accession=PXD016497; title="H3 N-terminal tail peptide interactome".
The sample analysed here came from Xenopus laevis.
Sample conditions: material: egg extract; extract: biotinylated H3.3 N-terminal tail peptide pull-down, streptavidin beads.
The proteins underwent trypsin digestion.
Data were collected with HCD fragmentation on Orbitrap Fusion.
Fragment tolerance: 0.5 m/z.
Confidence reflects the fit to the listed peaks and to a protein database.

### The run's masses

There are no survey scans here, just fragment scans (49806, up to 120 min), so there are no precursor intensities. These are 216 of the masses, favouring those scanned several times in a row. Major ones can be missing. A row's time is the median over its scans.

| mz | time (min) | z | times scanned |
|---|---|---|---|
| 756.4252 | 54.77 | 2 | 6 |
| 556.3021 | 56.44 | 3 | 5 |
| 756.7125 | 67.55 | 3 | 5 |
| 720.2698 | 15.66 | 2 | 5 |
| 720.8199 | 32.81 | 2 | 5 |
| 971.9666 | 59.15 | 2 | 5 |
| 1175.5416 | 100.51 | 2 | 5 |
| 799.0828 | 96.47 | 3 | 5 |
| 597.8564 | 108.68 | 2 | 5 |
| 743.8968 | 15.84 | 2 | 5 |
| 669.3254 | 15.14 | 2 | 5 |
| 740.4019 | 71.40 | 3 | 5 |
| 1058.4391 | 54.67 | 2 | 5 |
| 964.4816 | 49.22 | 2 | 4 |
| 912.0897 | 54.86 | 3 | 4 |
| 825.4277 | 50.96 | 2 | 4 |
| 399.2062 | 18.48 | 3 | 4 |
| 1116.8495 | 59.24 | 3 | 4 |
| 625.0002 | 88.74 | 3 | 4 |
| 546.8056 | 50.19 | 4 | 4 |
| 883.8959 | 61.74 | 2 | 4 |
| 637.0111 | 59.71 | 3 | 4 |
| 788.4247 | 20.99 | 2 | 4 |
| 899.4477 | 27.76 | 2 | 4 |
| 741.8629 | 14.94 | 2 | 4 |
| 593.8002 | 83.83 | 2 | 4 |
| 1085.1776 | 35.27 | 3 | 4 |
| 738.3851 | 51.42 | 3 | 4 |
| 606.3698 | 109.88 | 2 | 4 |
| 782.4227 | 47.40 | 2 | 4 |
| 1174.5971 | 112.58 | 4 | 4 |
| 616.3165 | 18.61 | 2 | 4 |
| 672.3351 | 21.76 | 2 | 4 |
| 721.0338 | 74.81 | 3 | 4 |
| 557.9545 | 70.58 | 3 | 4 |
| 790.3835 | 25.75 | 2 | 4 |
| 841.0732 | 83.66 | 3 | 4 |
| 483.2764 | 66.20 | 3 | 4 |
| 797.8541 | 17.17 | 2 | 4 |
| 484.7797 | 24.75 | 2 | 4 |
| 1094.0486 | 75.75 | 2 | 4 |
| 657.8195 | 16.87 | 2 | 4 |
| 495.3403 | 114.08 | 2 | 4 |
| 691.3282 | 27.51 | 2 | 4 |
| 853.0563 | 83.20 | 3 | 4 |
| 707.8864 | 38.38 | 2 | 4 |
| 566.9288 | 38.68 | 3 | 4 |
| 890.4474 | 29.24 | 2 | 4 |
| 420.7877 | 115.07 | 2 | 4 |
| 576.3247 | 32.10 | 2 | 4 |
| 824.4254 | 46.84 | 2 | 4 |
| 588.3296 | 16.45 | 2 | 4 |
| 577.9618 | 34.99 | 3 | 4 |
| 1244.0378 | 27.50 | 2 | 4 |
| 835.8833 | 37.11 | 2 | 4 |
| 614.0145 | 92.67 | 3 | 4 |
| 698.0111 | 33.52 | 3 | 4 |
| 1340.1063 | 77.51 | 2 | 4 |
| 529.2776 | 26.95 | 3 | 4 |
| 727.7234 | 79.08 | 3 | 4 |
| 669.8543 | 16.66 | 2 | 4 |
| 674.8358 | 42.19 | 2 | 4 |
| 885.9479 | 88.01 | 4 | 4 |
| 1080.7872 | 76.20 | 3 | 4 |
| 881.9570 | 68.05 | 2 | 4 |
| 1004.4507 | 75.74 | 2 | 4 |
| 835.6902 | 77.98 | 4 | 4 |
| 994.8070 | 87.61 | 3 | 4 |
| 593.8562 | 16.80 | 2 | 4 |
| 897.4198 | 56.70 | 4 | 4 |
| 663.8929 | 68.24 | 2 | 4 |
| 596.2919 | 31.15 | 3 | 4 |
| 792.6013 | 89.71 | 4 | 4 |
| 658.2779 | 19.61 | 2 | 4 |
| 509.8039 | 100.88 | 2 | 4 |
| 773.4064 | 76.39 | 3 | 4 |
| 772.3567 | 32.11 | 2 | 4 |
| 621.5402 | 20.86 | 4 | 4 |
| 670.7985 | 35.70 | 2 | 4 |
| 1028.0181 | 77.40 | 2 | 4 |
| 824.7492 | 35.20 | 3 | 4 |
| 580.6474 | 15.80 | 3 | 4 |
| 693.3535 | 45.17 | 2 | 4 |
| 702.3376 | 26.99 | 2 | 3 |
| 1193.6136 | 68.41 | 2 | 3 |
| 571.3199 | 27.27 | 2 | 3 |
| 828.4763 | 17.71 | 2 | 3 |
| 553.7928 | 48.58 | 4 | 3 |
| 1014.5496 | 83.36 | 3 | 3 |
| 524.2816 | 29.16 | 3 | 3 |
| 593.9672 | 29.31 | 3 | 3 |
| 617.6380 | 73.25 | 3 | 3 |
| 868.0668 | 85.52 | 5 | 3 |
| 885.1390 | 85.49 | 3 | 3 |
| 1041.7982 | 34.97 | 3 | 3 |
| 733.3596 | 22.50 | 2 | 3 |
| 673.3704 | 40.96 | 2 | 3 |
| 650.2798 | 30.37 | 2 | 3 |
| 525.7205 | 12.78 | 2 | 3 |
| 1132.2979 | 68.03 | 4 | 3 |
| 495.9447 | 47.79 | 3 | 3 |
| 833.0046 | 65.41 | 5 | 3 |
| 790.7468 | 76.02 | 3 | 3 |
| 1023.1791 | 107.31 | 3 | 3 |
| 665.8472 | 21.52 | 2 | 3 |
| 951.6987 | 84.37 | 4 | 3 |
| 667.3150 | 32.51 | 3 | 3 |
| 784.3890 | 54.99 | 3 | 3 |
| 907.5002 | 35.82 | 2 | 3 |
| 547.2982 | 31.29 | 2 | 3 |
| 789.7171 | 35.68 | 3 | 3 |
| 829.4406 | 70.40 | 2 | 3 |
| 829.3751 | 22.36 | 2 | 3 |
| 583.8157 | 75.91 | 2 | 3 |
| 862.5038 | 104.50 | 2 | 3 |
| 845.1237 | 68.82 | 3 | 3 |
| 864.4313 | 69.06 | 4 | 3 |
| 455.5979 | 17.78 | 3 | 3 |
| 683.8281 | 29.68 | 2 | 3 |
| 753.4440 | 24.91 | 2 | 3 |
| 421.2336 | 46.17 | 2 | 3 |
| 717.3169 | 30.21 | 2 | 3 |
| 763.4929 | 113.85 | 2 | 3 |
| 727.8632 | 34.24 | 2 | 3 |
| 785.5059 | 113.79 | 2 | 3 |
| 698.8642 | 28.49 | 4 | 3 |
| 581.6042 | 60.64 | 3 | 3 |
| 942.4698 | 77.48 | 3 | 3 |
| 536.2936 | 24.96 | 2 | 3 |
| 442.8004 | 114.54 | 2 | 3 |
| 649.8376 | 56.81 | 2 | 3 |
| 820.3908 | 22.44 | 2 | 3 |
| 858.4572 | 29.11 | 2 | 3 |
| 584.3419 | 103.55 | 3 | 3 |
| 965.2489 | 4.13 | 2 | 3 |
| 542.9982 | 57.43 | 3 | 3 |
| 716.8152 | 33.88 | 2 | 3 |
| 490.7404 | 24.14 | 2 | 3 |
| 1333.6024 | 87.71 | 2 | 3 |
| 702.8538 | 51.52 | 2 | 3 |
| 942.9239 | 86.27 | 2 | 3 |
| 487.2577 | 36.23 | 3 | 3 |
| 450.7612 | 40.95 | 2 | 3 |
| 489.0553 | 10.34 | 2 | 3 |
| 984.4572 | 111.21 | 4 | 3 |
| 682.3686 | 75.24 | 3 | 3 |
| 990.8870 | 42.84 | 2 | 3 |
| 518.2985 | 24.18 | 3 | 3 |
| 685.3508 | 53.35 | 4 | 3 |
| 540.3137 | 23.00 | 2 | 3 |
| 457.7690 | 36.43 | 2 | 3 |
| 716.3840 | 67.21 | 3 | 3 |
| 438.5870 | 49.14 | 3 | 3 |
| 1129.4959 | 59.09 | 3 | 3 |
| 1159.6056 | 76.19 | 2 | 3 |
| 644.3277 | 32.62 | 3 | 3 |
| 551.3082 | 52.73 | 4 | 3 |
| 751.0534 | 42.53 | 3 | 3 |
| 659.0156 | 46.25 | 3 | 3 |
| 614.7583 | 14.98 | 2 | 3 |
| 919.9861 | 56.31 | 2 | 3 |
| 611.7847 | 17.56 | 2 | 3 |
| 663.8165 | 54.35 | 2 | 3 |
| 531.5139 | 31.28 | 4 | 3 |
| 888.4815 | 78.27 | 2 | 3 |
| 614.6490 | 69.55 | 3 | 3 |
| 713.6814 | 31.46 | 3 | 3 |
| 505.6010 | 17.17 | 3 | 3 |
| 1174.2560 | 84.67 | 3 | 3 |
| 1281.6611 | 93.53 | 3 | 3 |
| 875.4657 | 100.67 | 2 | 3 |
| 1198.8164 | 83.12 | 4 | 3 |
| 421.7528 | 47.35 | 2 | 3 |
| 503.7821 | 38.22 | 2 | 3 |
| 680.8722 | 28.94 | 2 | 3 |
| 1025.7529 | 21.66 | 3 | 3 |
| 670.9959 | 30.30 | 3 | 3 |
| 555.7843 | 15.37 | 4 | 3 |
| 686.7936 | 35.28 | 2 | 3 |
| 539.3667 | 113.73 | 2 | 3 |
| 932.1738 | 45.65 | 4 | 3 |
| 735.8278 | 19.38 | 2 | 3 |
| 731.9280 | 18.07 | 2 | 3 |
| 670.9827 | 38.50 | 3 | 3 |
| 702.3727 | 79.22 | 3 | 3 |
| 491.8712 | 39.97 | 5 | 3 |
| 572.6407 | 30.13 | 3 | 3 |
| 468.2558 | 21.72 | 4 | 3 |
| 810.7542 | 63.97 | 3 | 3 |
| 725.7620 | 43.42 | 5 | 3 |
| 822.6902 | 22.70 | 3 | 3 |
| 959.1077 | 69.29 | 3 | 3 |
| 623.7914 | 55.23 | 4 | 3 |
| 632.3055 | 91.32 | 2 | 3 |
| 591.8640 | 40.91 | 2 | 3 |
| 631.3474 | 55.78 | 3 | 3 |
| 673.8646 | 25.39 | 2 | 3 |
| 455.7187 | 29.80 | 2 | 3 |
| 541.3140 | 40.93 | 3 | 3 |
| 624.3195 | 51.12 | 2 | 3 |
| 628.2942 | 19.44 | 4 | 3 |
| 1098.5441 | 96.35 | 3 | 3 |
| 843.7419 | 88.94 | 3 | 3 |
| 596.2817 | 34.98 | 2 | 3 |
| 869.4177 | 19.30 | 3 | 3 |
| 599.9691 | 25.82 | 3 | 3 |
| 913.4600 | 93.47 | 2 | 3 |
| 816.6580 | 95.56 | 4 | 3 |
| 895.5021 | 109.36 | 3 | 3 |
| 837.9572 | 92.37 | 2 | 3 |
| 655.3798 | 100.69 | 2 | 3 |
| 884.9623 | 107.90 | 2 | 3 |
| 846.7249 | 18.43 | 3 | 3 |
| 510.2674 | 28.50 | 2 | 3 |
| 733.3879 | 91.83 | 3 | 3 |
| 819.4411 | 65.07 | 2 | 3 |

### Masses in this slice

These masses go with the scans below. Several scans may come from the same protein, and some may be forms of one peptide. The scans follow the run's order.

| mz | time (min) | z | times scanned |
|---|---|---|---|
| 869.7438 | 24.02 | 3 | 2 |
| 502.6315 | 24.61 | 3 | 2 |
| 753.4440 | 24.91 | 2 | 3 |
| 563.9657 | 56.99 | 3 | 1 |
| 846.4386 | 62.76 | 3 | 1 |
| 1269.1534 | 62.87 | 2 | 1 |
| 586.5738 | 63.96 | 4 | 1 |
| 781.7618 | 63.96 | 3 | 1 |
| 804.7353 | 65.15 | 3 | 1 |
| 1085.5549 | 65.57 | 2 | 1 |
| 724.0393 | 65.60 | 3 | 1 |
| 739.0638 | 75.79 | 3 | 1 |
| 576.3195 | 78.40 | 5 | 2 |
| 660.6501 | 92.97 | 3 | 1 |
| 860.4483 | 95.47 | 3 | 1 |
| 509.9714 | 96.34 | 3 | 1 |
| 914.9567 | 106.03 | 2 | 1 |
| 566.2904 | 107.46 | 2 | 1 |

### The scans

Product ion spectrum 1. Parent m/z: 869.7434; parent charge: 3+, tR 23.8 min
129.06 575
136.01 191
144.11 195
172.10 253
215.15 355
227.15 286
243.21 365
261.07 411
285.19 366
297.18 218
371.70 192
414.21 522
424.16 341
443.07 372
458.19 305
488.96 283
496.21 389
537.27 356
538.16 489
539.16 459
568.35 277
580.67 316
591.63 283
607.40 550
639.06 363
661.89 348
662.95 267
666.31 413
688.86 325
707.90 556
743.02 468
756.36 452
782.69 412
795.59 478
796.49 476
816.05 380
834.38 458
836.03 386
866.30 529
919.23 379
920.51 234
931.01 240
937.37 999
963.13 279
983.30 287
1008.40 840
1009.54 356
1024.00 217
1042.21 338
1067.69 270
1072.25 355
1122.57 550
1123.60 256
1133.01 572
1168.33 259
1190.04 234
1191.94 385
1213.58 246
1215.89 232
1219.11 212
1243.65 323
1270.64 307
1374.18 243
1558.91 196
Putative peptide: GNLEKPASTEAN[Deamidated]GSQNAAAEELYNK (good, 95%)
Protein: Bifunctional glutamate/proline--tRNA ligase (eprs1.L, A0A8J1KP01)
Matched peaks:
129.06	y1-H2O
136.01	Imm-Y
144.11	a2
172.10	b2
261.07	y2
285.19	b3
414.21	b4
424.16	y3
537.27	y4
607.40	b12^2
666.31	y5
795.59	y6
836.03	b17^2
866.30	y7
920.51	y8-NH3
937.37	y8
1008.40	y9
1009.54	y9+i
1122.57	y10
1123.60	y10+i
1213.58	b12
1270.64	b13

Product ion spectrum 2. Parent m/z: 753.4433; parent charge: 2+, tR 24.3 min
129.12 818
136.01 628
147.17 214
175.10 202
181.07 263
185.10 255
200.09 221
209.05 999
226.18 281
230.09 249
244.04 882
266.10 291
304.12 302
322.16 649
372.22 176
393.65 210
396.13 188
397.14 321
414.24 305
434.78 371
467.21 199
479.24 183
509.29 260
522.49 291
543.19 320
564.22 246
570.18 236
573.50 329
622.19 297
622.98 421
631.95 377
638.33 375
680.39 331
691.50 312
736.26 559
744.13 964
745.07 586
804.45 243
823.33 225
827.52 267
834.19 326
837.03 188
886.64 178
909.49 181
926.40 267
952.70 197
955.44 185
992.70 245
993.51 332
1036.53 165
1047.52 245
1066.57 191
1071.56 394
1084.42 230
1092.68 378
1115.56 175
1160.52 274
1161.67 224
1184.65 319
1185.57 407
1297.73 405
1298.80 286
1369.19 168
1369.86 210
Putative peptide: HAILQQLENIKAK (firm, 99%)
Protein: Large ribosomal subunit protein uL4A (rpl4-a, P08429) (or a close relative)
Matched peaks:
129.12	y1-H2O
147.17	y1
181.07	a2
200.09	y2-H2O
209.05	b2
304.12	b3-H2O
322.16	b3
467.21	b8^2
573.50	y5
680.39	b12^2
744.13	precursor-H2O^2
804.45	b7
926.40	y8-NH3
1047.52	b9
1071.56	y9
1160.52	b10
1161.67	b10+i
1184.65	y10
1297.73	y11
1298.80	y11+i

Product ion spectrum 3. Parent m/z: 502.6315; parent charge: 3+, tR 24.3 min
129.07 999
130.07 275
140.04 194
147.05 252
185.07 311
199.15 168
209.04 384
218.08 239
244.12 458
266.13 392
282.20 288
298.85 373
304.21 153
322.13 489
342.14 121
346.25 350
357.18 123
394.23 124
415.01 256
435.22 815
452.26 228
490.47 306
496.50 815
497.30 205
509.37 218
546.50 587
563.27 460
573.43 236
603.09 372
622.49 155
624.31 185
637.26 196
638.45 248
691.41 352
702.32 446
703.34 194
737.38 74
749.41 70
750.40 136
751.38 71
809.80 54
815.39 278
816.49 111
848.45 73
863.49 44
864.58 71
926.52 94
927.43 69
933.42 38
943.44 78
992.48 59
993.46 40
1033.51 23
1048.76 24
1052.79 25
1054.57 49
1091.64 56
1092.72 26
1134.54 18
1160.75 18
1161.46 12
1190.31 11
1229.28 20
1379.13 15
Same neutral mass as scan 2, in a different charge state and at about the same time. The peaks in common include scan 2's b2, b3, y1 and y5.
Putative peptide: HAILQQLENIKAK (firm, 99%)
Protein: Large ribosomal subunit protein uL4A (rpl4-a, P08429) (or a close relative)
Matched peaks:
129.07	y1-H2O
147.05	y1
209.04	b2
218.08	y2
282.20	b5^2
304.21	b3-H2O
322.13	b3
346.25	y3 or b6^2
394.23	b7-NH3^2 or b7-H2O^2
435.22	b4
496.50	precursor-H2O^3
563.27	b5
573.43	y5
691.41	b6
702.32	y6
703.34	y6+i
815.39	y7
816.49	y7+i
926.52	y8-NH3
927.43	y8-NH3+i
933.42	b8
943.44	y8
1054.57	y9-NH3

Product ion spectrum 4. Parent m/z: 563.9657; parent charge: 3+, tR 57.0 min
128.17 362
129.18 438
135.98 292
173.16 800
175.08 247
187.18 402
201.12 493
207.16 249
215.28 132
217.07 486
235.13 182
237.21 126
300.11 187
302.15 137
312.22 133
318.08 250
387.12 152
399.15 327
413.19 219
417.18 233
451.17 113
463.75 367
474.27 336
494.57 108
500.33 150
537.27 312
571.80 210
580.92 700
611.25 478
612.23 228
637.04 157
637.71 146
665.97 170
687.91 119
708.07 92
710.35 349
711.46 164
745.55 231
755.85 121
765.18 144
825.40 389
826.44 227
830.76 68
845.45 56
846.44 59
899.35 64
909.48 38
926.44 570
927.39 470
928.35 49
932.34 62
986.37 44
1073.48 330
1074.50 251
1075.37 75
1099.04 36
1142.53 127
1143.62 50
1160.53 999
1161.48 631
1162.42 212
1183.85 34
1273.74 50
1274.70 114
Putative peptide: VTDTISFTDVHSIVR (firm, 99%)
Protein: Bifunctional glutamate/proline--tRNA ligase (eprs1.L, A0A8J1KP01)
Matched peaks:
173.16	a2
175.08	y1
201.12	b2
387.12	y3
399.15	b4-H2O
413.19	y7^2
417.18	b4
463.75	y8^2
474.27	y4
537.27	y9^2
571.80	y10-H2O^2
580.92	y10^2
611.25	y5
612.23	y5+i
637.71	y11^2
687.91	y12^2
710.35	y6
711.46	y6+i
745.55	y13^2
825.40	y7
826.44	y7+i
909.48	y8-NH3
926.44	y8
1073.48	y9
1074.50	y9+i
1142.53	y10-H2O
1143.62	y10-H2O+i
1160.53	y10
1161.48	y10+i
1273.74	y11

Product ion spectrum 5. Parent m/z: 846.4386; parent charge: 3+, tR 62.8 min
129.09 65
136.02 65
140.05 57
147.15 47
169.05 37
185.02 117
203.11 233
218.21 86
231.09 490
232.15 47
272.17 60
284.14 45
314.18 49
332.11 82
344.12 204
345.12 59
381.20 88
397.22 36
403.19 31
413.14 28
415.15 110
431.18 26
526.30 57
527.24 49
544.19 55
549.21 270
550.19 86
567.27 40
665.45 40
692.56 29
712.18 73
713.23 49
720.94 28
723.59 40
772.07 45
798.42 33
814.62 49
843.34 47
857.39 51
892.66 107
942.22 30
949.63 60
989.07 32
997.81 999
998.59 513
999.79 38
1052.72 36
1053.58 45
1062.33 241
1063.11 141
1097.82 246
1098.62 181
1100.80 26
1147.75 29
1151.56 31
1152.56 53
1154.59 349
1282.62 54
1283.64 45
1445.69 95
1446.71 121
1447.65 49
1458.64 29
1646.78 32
Putative peptide: TELAEPIAVRPTSETVMYPAYAK (firm, 99%)
Protein: Bifunctional glutamate/proline--tRNA ligase (eprs1.L, A0A8J1KP01)
Matched peaks:
129.09	y1-H2O
136.02	Imm-Y
147.15	y1
203.11	a2
218.21	y2
231.09	b2
344.12	b3
381.20	y3
397.22	b4-H2O
415.15	b4
526.30	b5-H2O
544.19	b5
549.21	y5
550.19	y5+i
712.18	y6
843.34	y7
857.39	y15^2
892.66	y16^2
997.81	y18^2
1062.33	y19^2
1097.82	y20^2
1151.56	b21-H2O^2
1154.59	y21^2

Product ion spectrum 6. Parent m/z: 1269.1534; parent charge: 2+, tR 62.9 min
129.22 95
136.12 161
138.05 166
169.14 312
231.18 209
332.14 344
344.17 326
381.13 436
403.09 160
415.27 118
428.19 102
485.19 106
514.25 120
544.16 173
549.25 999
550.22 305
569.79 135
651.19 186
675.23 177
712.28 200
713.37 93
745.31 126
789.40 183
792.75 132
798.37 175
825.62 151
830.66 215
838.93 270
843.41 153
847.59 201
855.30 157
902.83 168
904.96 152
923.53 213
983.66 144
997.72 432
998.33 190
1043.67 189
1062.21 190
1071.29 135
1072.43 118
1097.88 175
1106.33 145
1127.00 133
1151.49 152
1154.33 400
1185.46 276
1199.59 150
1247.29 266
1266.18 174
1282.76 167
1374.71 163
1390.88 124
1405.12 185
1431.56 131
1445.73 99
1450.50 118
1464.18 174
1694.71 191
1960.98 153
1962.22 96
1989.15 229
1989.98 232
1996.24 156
The same neutral mass as scan 5, in a different charge state and at about the same time. Recurring here: scan 5's y3, y5, y6, y7, y18^2, y19^2, y20^2 and y21^2.
Putative peptide: TELAEPIAVRPTSETVMYPAYAK (firm, 99%)
Protein: Bifunctional glutamate/proline--tRNA ligase (eprs1.L, A0A8J1KP01)
Matched peaks:
129.22	y1-H2O
136.12	Imm-Y
231.18	b2
344.17	b3
381.13	y3
415.27	b4
544.16	b5
549.25	y5
550.22	y5+i
712.28	y6
713.37	y6+i
798.37	b15^2 or y14-H2O^2
825.62	b8
843.41	y7
997.72	y18^2
1043.67	y9 or b19^2
1062.21	y19^2
1097.88	y20^2
1154.33	y21^2
1694.71	b16 or y15-H2O
1960.98	a18
1989.15	b18
1989.98	b18+i

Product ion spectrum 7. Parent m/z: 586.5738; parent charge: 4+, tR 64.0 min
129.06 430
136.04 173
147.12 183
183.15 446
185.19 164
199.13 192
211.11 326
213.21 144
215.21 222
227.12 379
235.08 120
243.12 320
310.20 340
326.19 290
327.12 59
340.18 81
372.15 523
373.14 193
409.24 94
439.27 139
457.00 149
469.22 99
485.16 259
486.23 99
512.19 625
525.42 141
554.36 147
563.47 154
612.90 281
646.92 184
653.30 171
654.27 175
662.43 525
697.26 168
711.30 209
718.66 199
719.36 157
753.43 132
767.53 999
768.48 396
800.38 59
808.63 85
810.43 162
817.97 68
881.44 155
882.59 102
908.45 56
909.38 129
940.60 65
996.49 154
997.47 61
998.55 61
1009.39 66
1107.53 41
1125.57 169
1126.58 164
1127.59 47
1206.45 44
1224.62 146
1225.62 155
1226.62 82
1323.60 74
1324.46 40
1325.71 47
Putative peptide: IEEIPEVPLVVEDKVESYKK (firm, 99%)
Protein: Large ribosomal subunit protein uL4A (rpl4-a, P08429) (or a close relative)
Matched peaks:
129.06	y1-H2O
136.04	Imm-Y
147.12	y1
215.21	a2
243.12	b2
372.15	b3
409.24	y10^3
485.16	b4
486.23	b4+i
512.19	y13^3
525.42	y4
563.47	y9^2
612.90	y10^2
653.30	y11-H2O^2
654.27	y5
662.43	y11^2
711.30	b6
719.36	y12^2
753.43	y6
767.53	y13^2
810.43	b7
881.44	y7
882.59	y7+i
996.49	y8
997.47	y8+i
1107.53	y9-H2O
1125.57	y9
1224.62	y10
1323.60	y11
1324.46	y11+i

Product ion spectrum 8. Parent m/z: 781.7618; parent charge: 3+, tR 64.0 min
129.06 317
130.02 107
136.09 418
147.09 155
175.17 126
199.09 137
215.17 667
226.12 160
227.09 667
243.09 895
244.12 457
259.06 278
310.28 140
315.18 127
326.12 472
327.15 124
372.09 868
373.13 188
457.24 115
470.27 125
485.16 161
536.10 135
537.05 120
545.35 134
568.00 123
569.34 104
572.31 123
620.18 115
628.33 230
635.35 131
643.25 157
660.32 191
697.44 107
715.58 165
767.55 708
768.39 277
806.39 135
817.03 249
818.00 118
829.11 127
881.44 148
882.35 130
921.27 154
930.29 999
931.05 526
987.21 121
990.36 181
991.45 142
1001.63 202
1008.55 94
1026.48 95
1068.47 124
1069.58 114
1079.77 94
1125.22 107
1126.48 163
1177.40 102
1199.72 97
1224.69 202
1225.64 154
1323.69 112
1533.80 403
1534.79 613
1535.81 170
Same neutral mass as scan 7, at another charge and at about the same time. Shared peaks include that scan's b2, b3, b4, y1, y7, y10, y11 and y13^2.
Putative peptide: IEEIPEVPLVVEDKVESYKK (firm, 99%)
Protein: Large ribosomal subunit protein uL4A (rpl4-a, P08429) (or a close relative)
Matched peaks:
129.06	y1-H2O
136.09	Imm-Y
147.09	y1
215.17	a2
243.09	b2
372.09	b3
373.13	b3+i
457.24	a4
485.16	b4
767.55	y13^2
817.03	y14^2
881.44	y7
930.29	y16^2
1224.69	y10
1225.64	y10+i
1323.69	y11
1533.80	y13

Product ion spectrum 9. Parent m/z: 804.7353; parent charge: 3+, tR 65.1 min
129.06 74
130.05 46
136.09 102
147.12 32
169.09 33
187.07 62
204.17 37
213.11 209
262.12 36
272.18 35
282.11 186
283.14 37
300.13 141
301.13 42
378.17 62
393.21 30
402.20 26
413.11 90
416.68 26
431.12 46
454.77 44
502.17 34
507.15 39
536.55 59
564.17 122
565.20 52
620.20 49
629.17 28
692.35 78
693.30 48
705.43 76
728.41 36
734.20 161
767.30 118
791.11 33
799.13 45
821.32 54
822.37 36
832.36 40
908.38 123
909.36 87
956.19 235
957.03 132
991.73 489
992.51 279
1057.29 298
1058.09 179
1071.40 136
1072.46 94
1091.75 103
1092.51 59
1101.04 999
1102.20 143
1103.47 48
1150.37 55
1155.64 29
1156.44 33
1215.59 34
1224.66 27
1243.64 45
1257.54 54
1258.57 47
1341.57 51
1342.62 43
Putative peptide: [Acetyl]-AVSMACARPLISVYSEKGESSGK (firm, 99%)
Protein: Large ribosomal subunit protein uL4A (rpl4-a, P08429)
Matched peaks:
129.06	y1-H2O
136.09	Imm-Y
147.12	y1
187.07	y2-NH3
204.17	y2
213.11	b2
272.18	a3
282.11	b3-H2O
300.13	b3
378.17	y4
413.11	b4-H2O
416.68	b8^2
431.12	b4
454.77	y9^2
502.17	b5
507.15	y5
564.17	y6
565.20	y6+i
629.17	y12^2
692.35	y7
734.20	y21^3
767.30	y22^3
791.11	y15^2
821.32	y8
822.37	y8+i
832.36	b8
908.38	y9
909.36	y9+i
956.19	y18^2
991.73	y19^2
1057.29	y20^2
1071.40	y10
1072.46	y10+i
1091.75	y21-H2O^2
1101.04	y21^2
1155.64	b11
1224.66	b12-H2O
1257.54	y12
1258.57	y12+i
1341.57	b13
1342.62	b13+i

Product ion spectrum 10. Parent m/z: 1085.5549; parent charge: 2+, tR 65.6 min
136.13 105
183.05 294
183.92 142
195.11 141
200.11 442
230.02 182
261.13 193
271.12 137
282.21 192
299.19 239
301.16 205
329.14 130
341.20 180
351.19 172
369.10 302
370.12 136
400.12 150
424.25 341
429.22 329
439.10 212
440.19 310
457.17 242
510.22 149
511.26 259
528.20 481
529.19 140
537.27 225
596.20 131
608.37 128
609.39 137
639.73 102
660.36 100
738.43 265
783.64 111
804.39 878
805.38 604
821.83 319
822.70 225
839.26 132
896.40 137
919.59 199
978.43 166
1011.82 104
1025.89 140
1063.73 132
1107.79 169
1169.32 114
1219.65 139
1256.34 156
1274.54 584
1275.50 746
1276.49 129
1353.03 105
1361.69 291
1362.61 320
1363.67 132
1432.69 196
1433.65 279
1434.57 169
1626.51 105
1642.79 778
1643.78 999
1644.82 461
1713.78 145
Putative peptide: AQVSAAPLASPEEDPVALYNK (firm, 99%)
Protein: a variant or close relative of Bifunctional glutamate/proline--tRNA ligase (eprs1.L, A0A8J1KP01)
Matched peaks:
136.13	Imm-Y
183.05	b2-NH3
200.11	b2
261.13	y2
271.12	a3
282.21	b3-NH3
299.19	b3
369.10	b4-NH3
424.25	y3
429.22	a5
439.10	b5-H2O
440.19	b5-NH3
457.17	b5
510.22	b6-H2O
511.26	b6-NH3
528.20	b6
529.19	b6+i
537.27	y4
608.37	y5 or b7-NH3
738.43	b8
804.39	y7
821.83	y15^2
896.40	b10
919.59	y8
1274.54	y11
1361.69	y12
1432.69	y13
1642.79	y15
1713.78	y16

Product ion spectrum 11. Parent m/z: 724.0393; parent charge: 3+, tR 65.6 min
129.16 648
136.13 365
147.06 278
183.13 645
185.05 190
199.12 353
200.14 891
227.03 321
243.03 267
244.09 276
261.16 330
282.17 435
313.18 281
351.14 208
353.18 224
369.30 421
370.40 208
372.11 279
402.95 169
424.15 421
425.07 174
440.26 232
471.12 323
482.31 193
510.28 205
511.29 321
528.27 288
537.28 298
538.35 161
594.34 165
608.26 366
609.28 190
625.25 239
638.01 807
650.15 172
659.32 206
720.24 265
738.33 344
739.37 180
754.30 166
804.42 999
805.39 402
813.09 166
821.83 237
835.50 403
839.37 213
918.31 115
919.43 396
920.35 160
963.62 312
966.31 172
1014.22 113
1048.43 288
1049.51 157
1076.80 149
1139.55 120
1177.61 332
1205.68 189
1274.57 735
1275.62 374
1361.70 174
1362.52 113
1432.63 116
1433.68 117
The same neutral mass as scan 10, in a different charge state and at about the same time. The peaks in common include that scan's y3, y4, y7, y8, y11, y12, y13 and y15^2.
Putative peptide: AQVSAAPLASPEEDPVALYNK (firm, 99%)
Protein: a variant or close relative of Bifunctional glutamate/proline--tRNA ligase (eprs1.L, A0A8J1KP01)
Matched peaks:
136.13	Imm-Y
147.06	y1
200.14	b2
243.03	y2-H2O
244.09	y2-NH3
261.16	y2
313.18	b7^2
402.95	y7^2
424.15	y3
510.28	b6-H2O
528.27	b6
537.28	y4
608.26	y5
609.28	y5+i
625.25	b7
638.01	y11^2
738.33	b8
739.37	b8+i
804.42	y7
805.39	y7+i
813.09	y15-H2O^2
821.83	y15^2
919.43	y8
920.35	y8+i
1048.43	y9
1049.51	y9+i
1177.61	y10
1274.57	y11
1275.62	y11+i
1361.70	y12
1362.52	y12+i
1432.63	y13
1433.68	y13+i

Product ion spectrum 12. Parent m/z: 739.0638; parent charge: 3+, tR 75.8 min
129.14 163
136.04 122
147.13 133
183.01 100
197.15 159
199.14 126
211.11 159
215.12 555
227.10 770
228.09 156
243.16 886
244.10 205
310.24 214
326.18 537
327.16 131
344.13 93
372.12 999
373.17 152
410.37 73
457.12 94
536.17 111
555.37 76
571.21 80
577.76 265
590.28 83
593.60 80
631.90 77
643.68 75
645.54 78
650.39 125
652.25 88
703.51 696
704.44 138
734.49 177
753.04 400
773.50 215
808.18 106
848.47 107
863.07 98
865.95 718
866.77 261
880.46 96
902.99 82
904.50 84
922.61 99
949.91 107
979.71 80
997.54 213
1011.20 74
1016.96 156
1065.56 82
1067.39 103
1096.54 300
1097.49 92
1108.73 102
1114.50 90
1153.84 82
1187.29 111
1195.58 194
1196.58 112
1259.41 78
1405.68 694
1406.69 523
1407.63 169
Compared with scan 8, this peptide measures about 128.09 Da lighter. Recurring here: that scan's b2, b3 and y1. Moved by the same mass, divided by the ion's charge: that scan's y10 to 1096.54 (y9 here), y11 to 1195.58 (y10 here), y13 to 1405.68 (y12 here), y13^2 to 703.51 (y12^2 here), y14^2 to 753.04 (y13^2 here).
Putative peptide: IEEIPEVPLVVEDKVESYK (firm, 99%)
Protein: Large ribosomal subunit protein uL4A (rpl4-a, P08429) (or a close relative)
Matched peaks:
129.14	y1-H2O
136.04	Imm-Y
147.13	y1
199.14	y3^2
215.12	a2
243.16	b2
310.24	y2
344.13	a3
372.12	b3
373.17	b3+i
577.76	y15^3
703.51	y12^2
753.04	y13^2
865.95	y15^2
922.61	y16^2
997.54	y8
1096.54	y9
1097.49	y9+i
1195.58	y10
1196.58	y10+i
1405.68	y12
1406.69	y12+i

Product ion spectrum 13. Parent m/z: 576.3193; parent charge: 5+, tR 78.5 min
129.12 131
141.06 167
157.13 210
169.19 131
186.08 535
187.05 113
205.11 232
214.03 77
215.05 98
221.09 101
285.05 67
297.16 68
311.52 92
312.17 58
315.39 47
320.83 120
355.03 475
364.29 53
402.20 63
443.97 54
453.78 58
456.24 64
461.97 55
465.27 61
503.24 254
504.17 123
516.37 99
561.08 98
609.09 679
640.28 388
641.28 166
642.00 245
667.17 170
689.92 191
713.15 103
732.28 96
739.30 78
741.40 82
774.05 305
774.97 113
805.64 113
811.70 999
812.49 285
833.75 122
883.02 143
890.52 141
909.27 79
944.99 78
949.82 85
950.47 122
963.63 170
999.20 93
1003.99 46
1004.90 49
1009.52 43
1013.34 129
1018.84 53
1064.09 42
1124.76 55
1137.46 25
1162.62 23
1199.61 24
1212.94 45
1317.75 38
Putative peptide: NVTMPAVFRAPIRPDIVNFVHTNLR (good, 90%)
Protein: Large ribosomal subunit protein uL4A (rpl4-a, P08429)
Matched peaks:
157.13	y1-H2O
186.08	a2
214.03	b2
297.16	b3-H2O
315.39	b3
320.83	y5^2
402.20	y3
443.97	y7^2
503.24	y4
640.28	y5
641.28	y5+i
713.15	y12^2
739.30	y6
811.70	y21^3
833.75	b15^2
1009.52	y17^2

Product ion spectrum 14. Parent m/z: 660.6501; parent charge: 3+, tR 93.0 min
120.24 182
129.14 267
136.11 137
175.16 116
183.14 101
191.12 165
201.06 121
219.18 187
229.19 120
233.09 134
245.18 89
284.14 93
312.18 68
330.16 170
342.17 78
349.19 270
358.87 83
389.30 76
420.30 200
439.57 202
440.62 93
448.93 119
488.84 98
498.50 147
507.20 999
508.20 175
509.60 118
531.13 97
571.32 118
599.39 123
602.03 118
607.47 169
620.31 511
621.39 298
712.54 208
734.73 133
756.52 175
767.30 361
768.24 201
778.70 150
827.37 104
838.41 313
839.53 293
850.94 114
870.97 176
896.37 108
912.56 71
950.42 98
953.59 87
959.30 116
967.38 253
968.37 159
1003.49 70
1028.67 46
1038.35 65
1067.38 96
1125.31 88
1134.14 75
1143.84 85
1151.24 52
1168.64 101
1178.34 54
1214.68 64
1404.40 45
Putative peptide: FAGGDYTTTVEAFISASSR (firm, 99%)
Protein: Bifunctional glutamate/proline--tRNA ligase (eprs1.L, A0A8J1KP01)
Matched peaks:
136.11	Imm-Y
175.16	y1
191.12	a2
201.06	b2-H2O
219.18	b2
349.19	y3
420.30	y4
448.93	b9-H2O^2
507.20	y5
508.20	y5+i
607.47	b12^2
620.31	y6
767.30	y7
768.24	y7+i
838.41	y8
850.94	b17-H2O^2
896.37	b9-H2O
950.42	y9-NH3
967.38	y9
968.37	y9+i

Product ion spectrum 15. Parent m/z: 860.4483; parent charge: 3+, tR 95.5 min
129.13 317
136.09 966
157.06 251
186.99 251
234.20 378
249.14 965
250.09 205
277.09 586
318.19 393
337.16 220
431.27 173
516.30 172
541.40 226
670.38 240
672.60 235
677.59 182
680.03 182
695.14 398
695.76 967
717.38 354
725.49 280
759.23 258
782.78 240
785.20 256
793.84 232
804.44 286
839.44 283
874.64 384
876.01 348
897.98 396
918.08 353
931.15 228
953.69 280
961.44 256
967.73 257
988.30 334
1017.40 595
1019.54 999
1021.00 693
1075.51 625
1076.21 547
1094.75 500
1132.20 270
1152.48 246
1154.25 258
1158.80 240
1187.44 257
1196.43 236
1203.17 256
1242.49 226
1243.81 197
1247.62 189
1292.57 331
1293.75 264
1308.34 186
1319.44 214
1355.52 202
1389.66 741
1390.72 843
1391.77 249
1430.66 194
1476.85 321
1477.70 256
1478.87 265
Putative peptide: no peptide assigned

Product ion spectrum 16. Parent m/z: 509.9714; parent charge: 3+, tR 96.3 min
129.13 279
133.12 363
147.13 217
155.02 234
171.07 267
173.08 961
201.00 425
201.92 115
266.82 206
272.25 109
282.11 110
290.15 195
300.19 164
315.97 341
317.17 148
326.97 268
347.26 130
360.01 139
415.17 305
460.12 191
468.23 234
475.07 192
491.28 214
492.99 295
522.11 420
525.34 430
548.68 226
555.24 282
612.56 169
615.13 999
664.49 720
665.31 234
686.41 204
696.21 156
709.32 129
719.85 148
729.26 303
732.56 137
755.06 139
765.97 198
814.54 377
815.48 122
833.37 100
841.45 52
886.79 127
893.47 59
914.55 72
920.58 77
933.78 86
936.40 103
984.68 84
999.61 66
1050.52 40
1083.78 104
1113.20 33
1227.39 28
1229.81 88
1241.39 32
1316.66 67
Putative peptide: AEVDEAVKLLLSLK (firm, 99%)
Protein: a variant or close relative of Bifunctional glutamate/proline--tRNA ligase (eprs1.L, A0A8J1KP01)
Matched peaks:
129.13	y1-H2O
147.13	y1
173.08	a2
201.00	b2
272.25	y7^3 or a3
282.11	b3-H2O
300.19	b3
347.26	y3
415.17	b4
460.12	y4
492.99	y9^2
555.24	y5-H2O
615.13	b6 or y11^2
664.49	y12^2
686.41	y6
719.85	y13-H2O^2
729.26	y13^2
814.54	y7
815.48	y7+i
984.68	y9
1050.52	b10-H2O

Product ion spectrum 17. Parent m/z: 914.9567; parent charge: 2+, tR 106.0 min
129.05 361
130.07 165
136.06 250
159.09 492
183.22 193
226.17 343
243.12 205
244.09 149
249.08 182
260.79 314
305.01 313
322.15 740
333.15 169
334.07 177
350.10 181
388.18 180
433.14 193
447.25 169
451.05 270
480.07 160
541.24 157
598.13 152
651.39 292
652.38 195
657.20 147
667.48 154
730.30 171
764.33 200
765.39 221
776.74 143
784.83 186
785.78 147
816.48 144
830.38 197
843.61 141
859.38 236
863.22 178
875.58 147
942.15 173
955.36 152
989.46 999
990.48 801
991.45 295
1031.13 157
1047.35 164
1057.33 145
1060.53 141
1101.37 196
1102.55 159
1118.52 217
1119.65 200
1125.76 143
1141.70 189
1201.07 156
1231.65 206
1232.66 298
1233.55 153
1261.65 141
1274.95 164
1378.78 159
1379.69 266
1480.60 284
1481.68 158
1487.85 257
Putative peptide: WYTFLEPQLGFWNK (firm, 99%)
Protein: a variant or close relative of Bifunctional glutamate/proline--tRNA ligase (eprs1.L, A0A8J1KP01)
Matched peaks:
129.05	y1-H2O
136.06	Imm-Y
243.12	y2-H2O
260.79	y2
322.15	a2
350.10	b2
433.14	b3-H2O
447.25	y3
451.05	b3
598.13	b4
651.39	y5
764.33	y6
989.46	y8
990.48	y8+i
1047.35	b8-H2O
1118.52	y9
1231.65	y10
1378.78	y11

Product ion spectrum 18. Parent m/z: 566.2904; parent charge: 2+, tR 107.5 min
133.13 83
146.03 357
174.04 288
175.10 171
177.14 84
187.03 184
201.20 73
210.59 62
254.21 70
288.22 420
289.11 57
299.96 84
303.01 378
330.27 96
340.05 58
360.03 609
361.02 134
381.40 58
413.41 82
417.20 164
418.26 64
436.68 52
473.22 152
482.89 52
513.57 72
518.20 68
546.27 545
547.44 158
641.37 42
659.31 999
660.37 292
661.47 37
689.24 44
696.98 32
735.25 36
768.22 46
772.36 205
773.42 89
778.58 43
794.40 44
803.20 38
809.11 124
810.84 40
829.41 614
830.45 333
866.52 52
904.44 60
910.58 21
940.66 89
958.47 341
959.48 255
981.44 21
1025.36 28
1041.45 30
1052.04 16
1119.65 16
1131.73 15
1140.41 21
Putative peptide: [Acetyl]-MEGLIEELR (firm, 99%)
Protein: Ubiquitin-like modifier-activating enzyme 5 (uba5, Q3KQ23)
Matched peaks:
146.03	a1
174.04	b1
175.10	y1
288.22	y2
303.01	b2
330.27	y5^2
360.03	b3
361.02	b3+i
417.20	y3
418.26	y3+i
473.22	b4
546.27	y4
547.44	y4+i
641.37	y5-H2O
659.31	y5
660.37	y5+i
772.36	y6
773.42	y6+i
829.41	y7
830.45	y7+i
958.47	y8
959.48	y8+i

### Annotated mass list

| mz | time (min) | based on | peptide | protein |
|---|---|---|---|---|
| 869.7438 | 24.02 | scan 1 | GNLEKPASTEAN[Deamidated]GSQNAAAEELYNK | eprs1.L |
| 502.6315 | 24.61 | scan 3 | HAILQQLENIKAK | rpl4-a (or a close relative) |
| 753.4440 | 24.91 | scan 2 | HAILQQLENIKAK | rpl4-a (or a close relative) |
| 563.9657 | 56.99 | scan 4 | VTDTISFTDVHSIVR | eprs1.L |
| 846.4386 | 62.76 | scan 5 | TELAEPIAVRPTSETVMYPAYAK | eprs1.L |
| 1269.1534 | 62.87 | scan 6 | TELAEPIAVRPTSETVMYPAYAK | eprs1.L |
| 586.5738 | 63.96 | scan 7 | IEEIPEVPLVVEDKVESYKK | rpl4-a (or a close relative) |
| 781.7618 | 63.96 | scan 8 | IEEIPEVPLVVEDKVESYKK | rpl4-a (or a close relative) |
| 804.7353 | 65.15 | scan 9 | [Acetyl]-AVSMACARPLISVYSEKGESSGK | rpl4-a |
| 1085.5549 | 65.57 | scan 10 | AQVSAAPLASPEEDPVALYNK | a variant or close relative of eprs1.L |
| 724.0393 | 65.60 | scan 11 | AQVSAAPLASPEEDPVALYNK | a variant or close relative of eprs1.L |
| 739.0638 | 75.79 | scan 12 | IEEIPEVPLVVEDKVESYK | rpl4-a (or a close relative) |
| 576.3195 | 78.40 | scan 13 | NVTMPAVFRAPIRPDIVNFVHTNLR | rpl4-a |
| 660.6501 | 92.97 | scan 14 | FAGGDYTTTVEAFISASSR | eprs1.L |
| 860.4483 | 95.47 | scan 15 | unlabelled | - |
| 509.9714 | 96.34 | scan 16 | AEVDEAVKLLLSLK | a variant or close relative of eprs1.L |
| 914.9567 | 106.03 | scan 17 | WYTFLEPQLGFWNK | a variant or close relative of eprs1.L |
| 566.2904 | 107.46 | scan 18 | [Acetyl]-MEGLIEELR | uba5 |

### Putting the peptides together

- Scans 1, 4, 5, 6, 10, 11, 14, 16 and 17: 7 peptides of Bifunctional glutamate/proline--tRNA ligase (eprs1.L, A0A8J1KP01) or of its close relatives.
- Scans 2, 3, 7, 8, 9, 12 and 13: 5 peptides of Large ribosomal subunit protein uL4A (rpl4-a, P08429). These scans cover residues 2-49, 148-167 and 342-354 of its 396 residues. 3 of the peptides could also come from a close relative.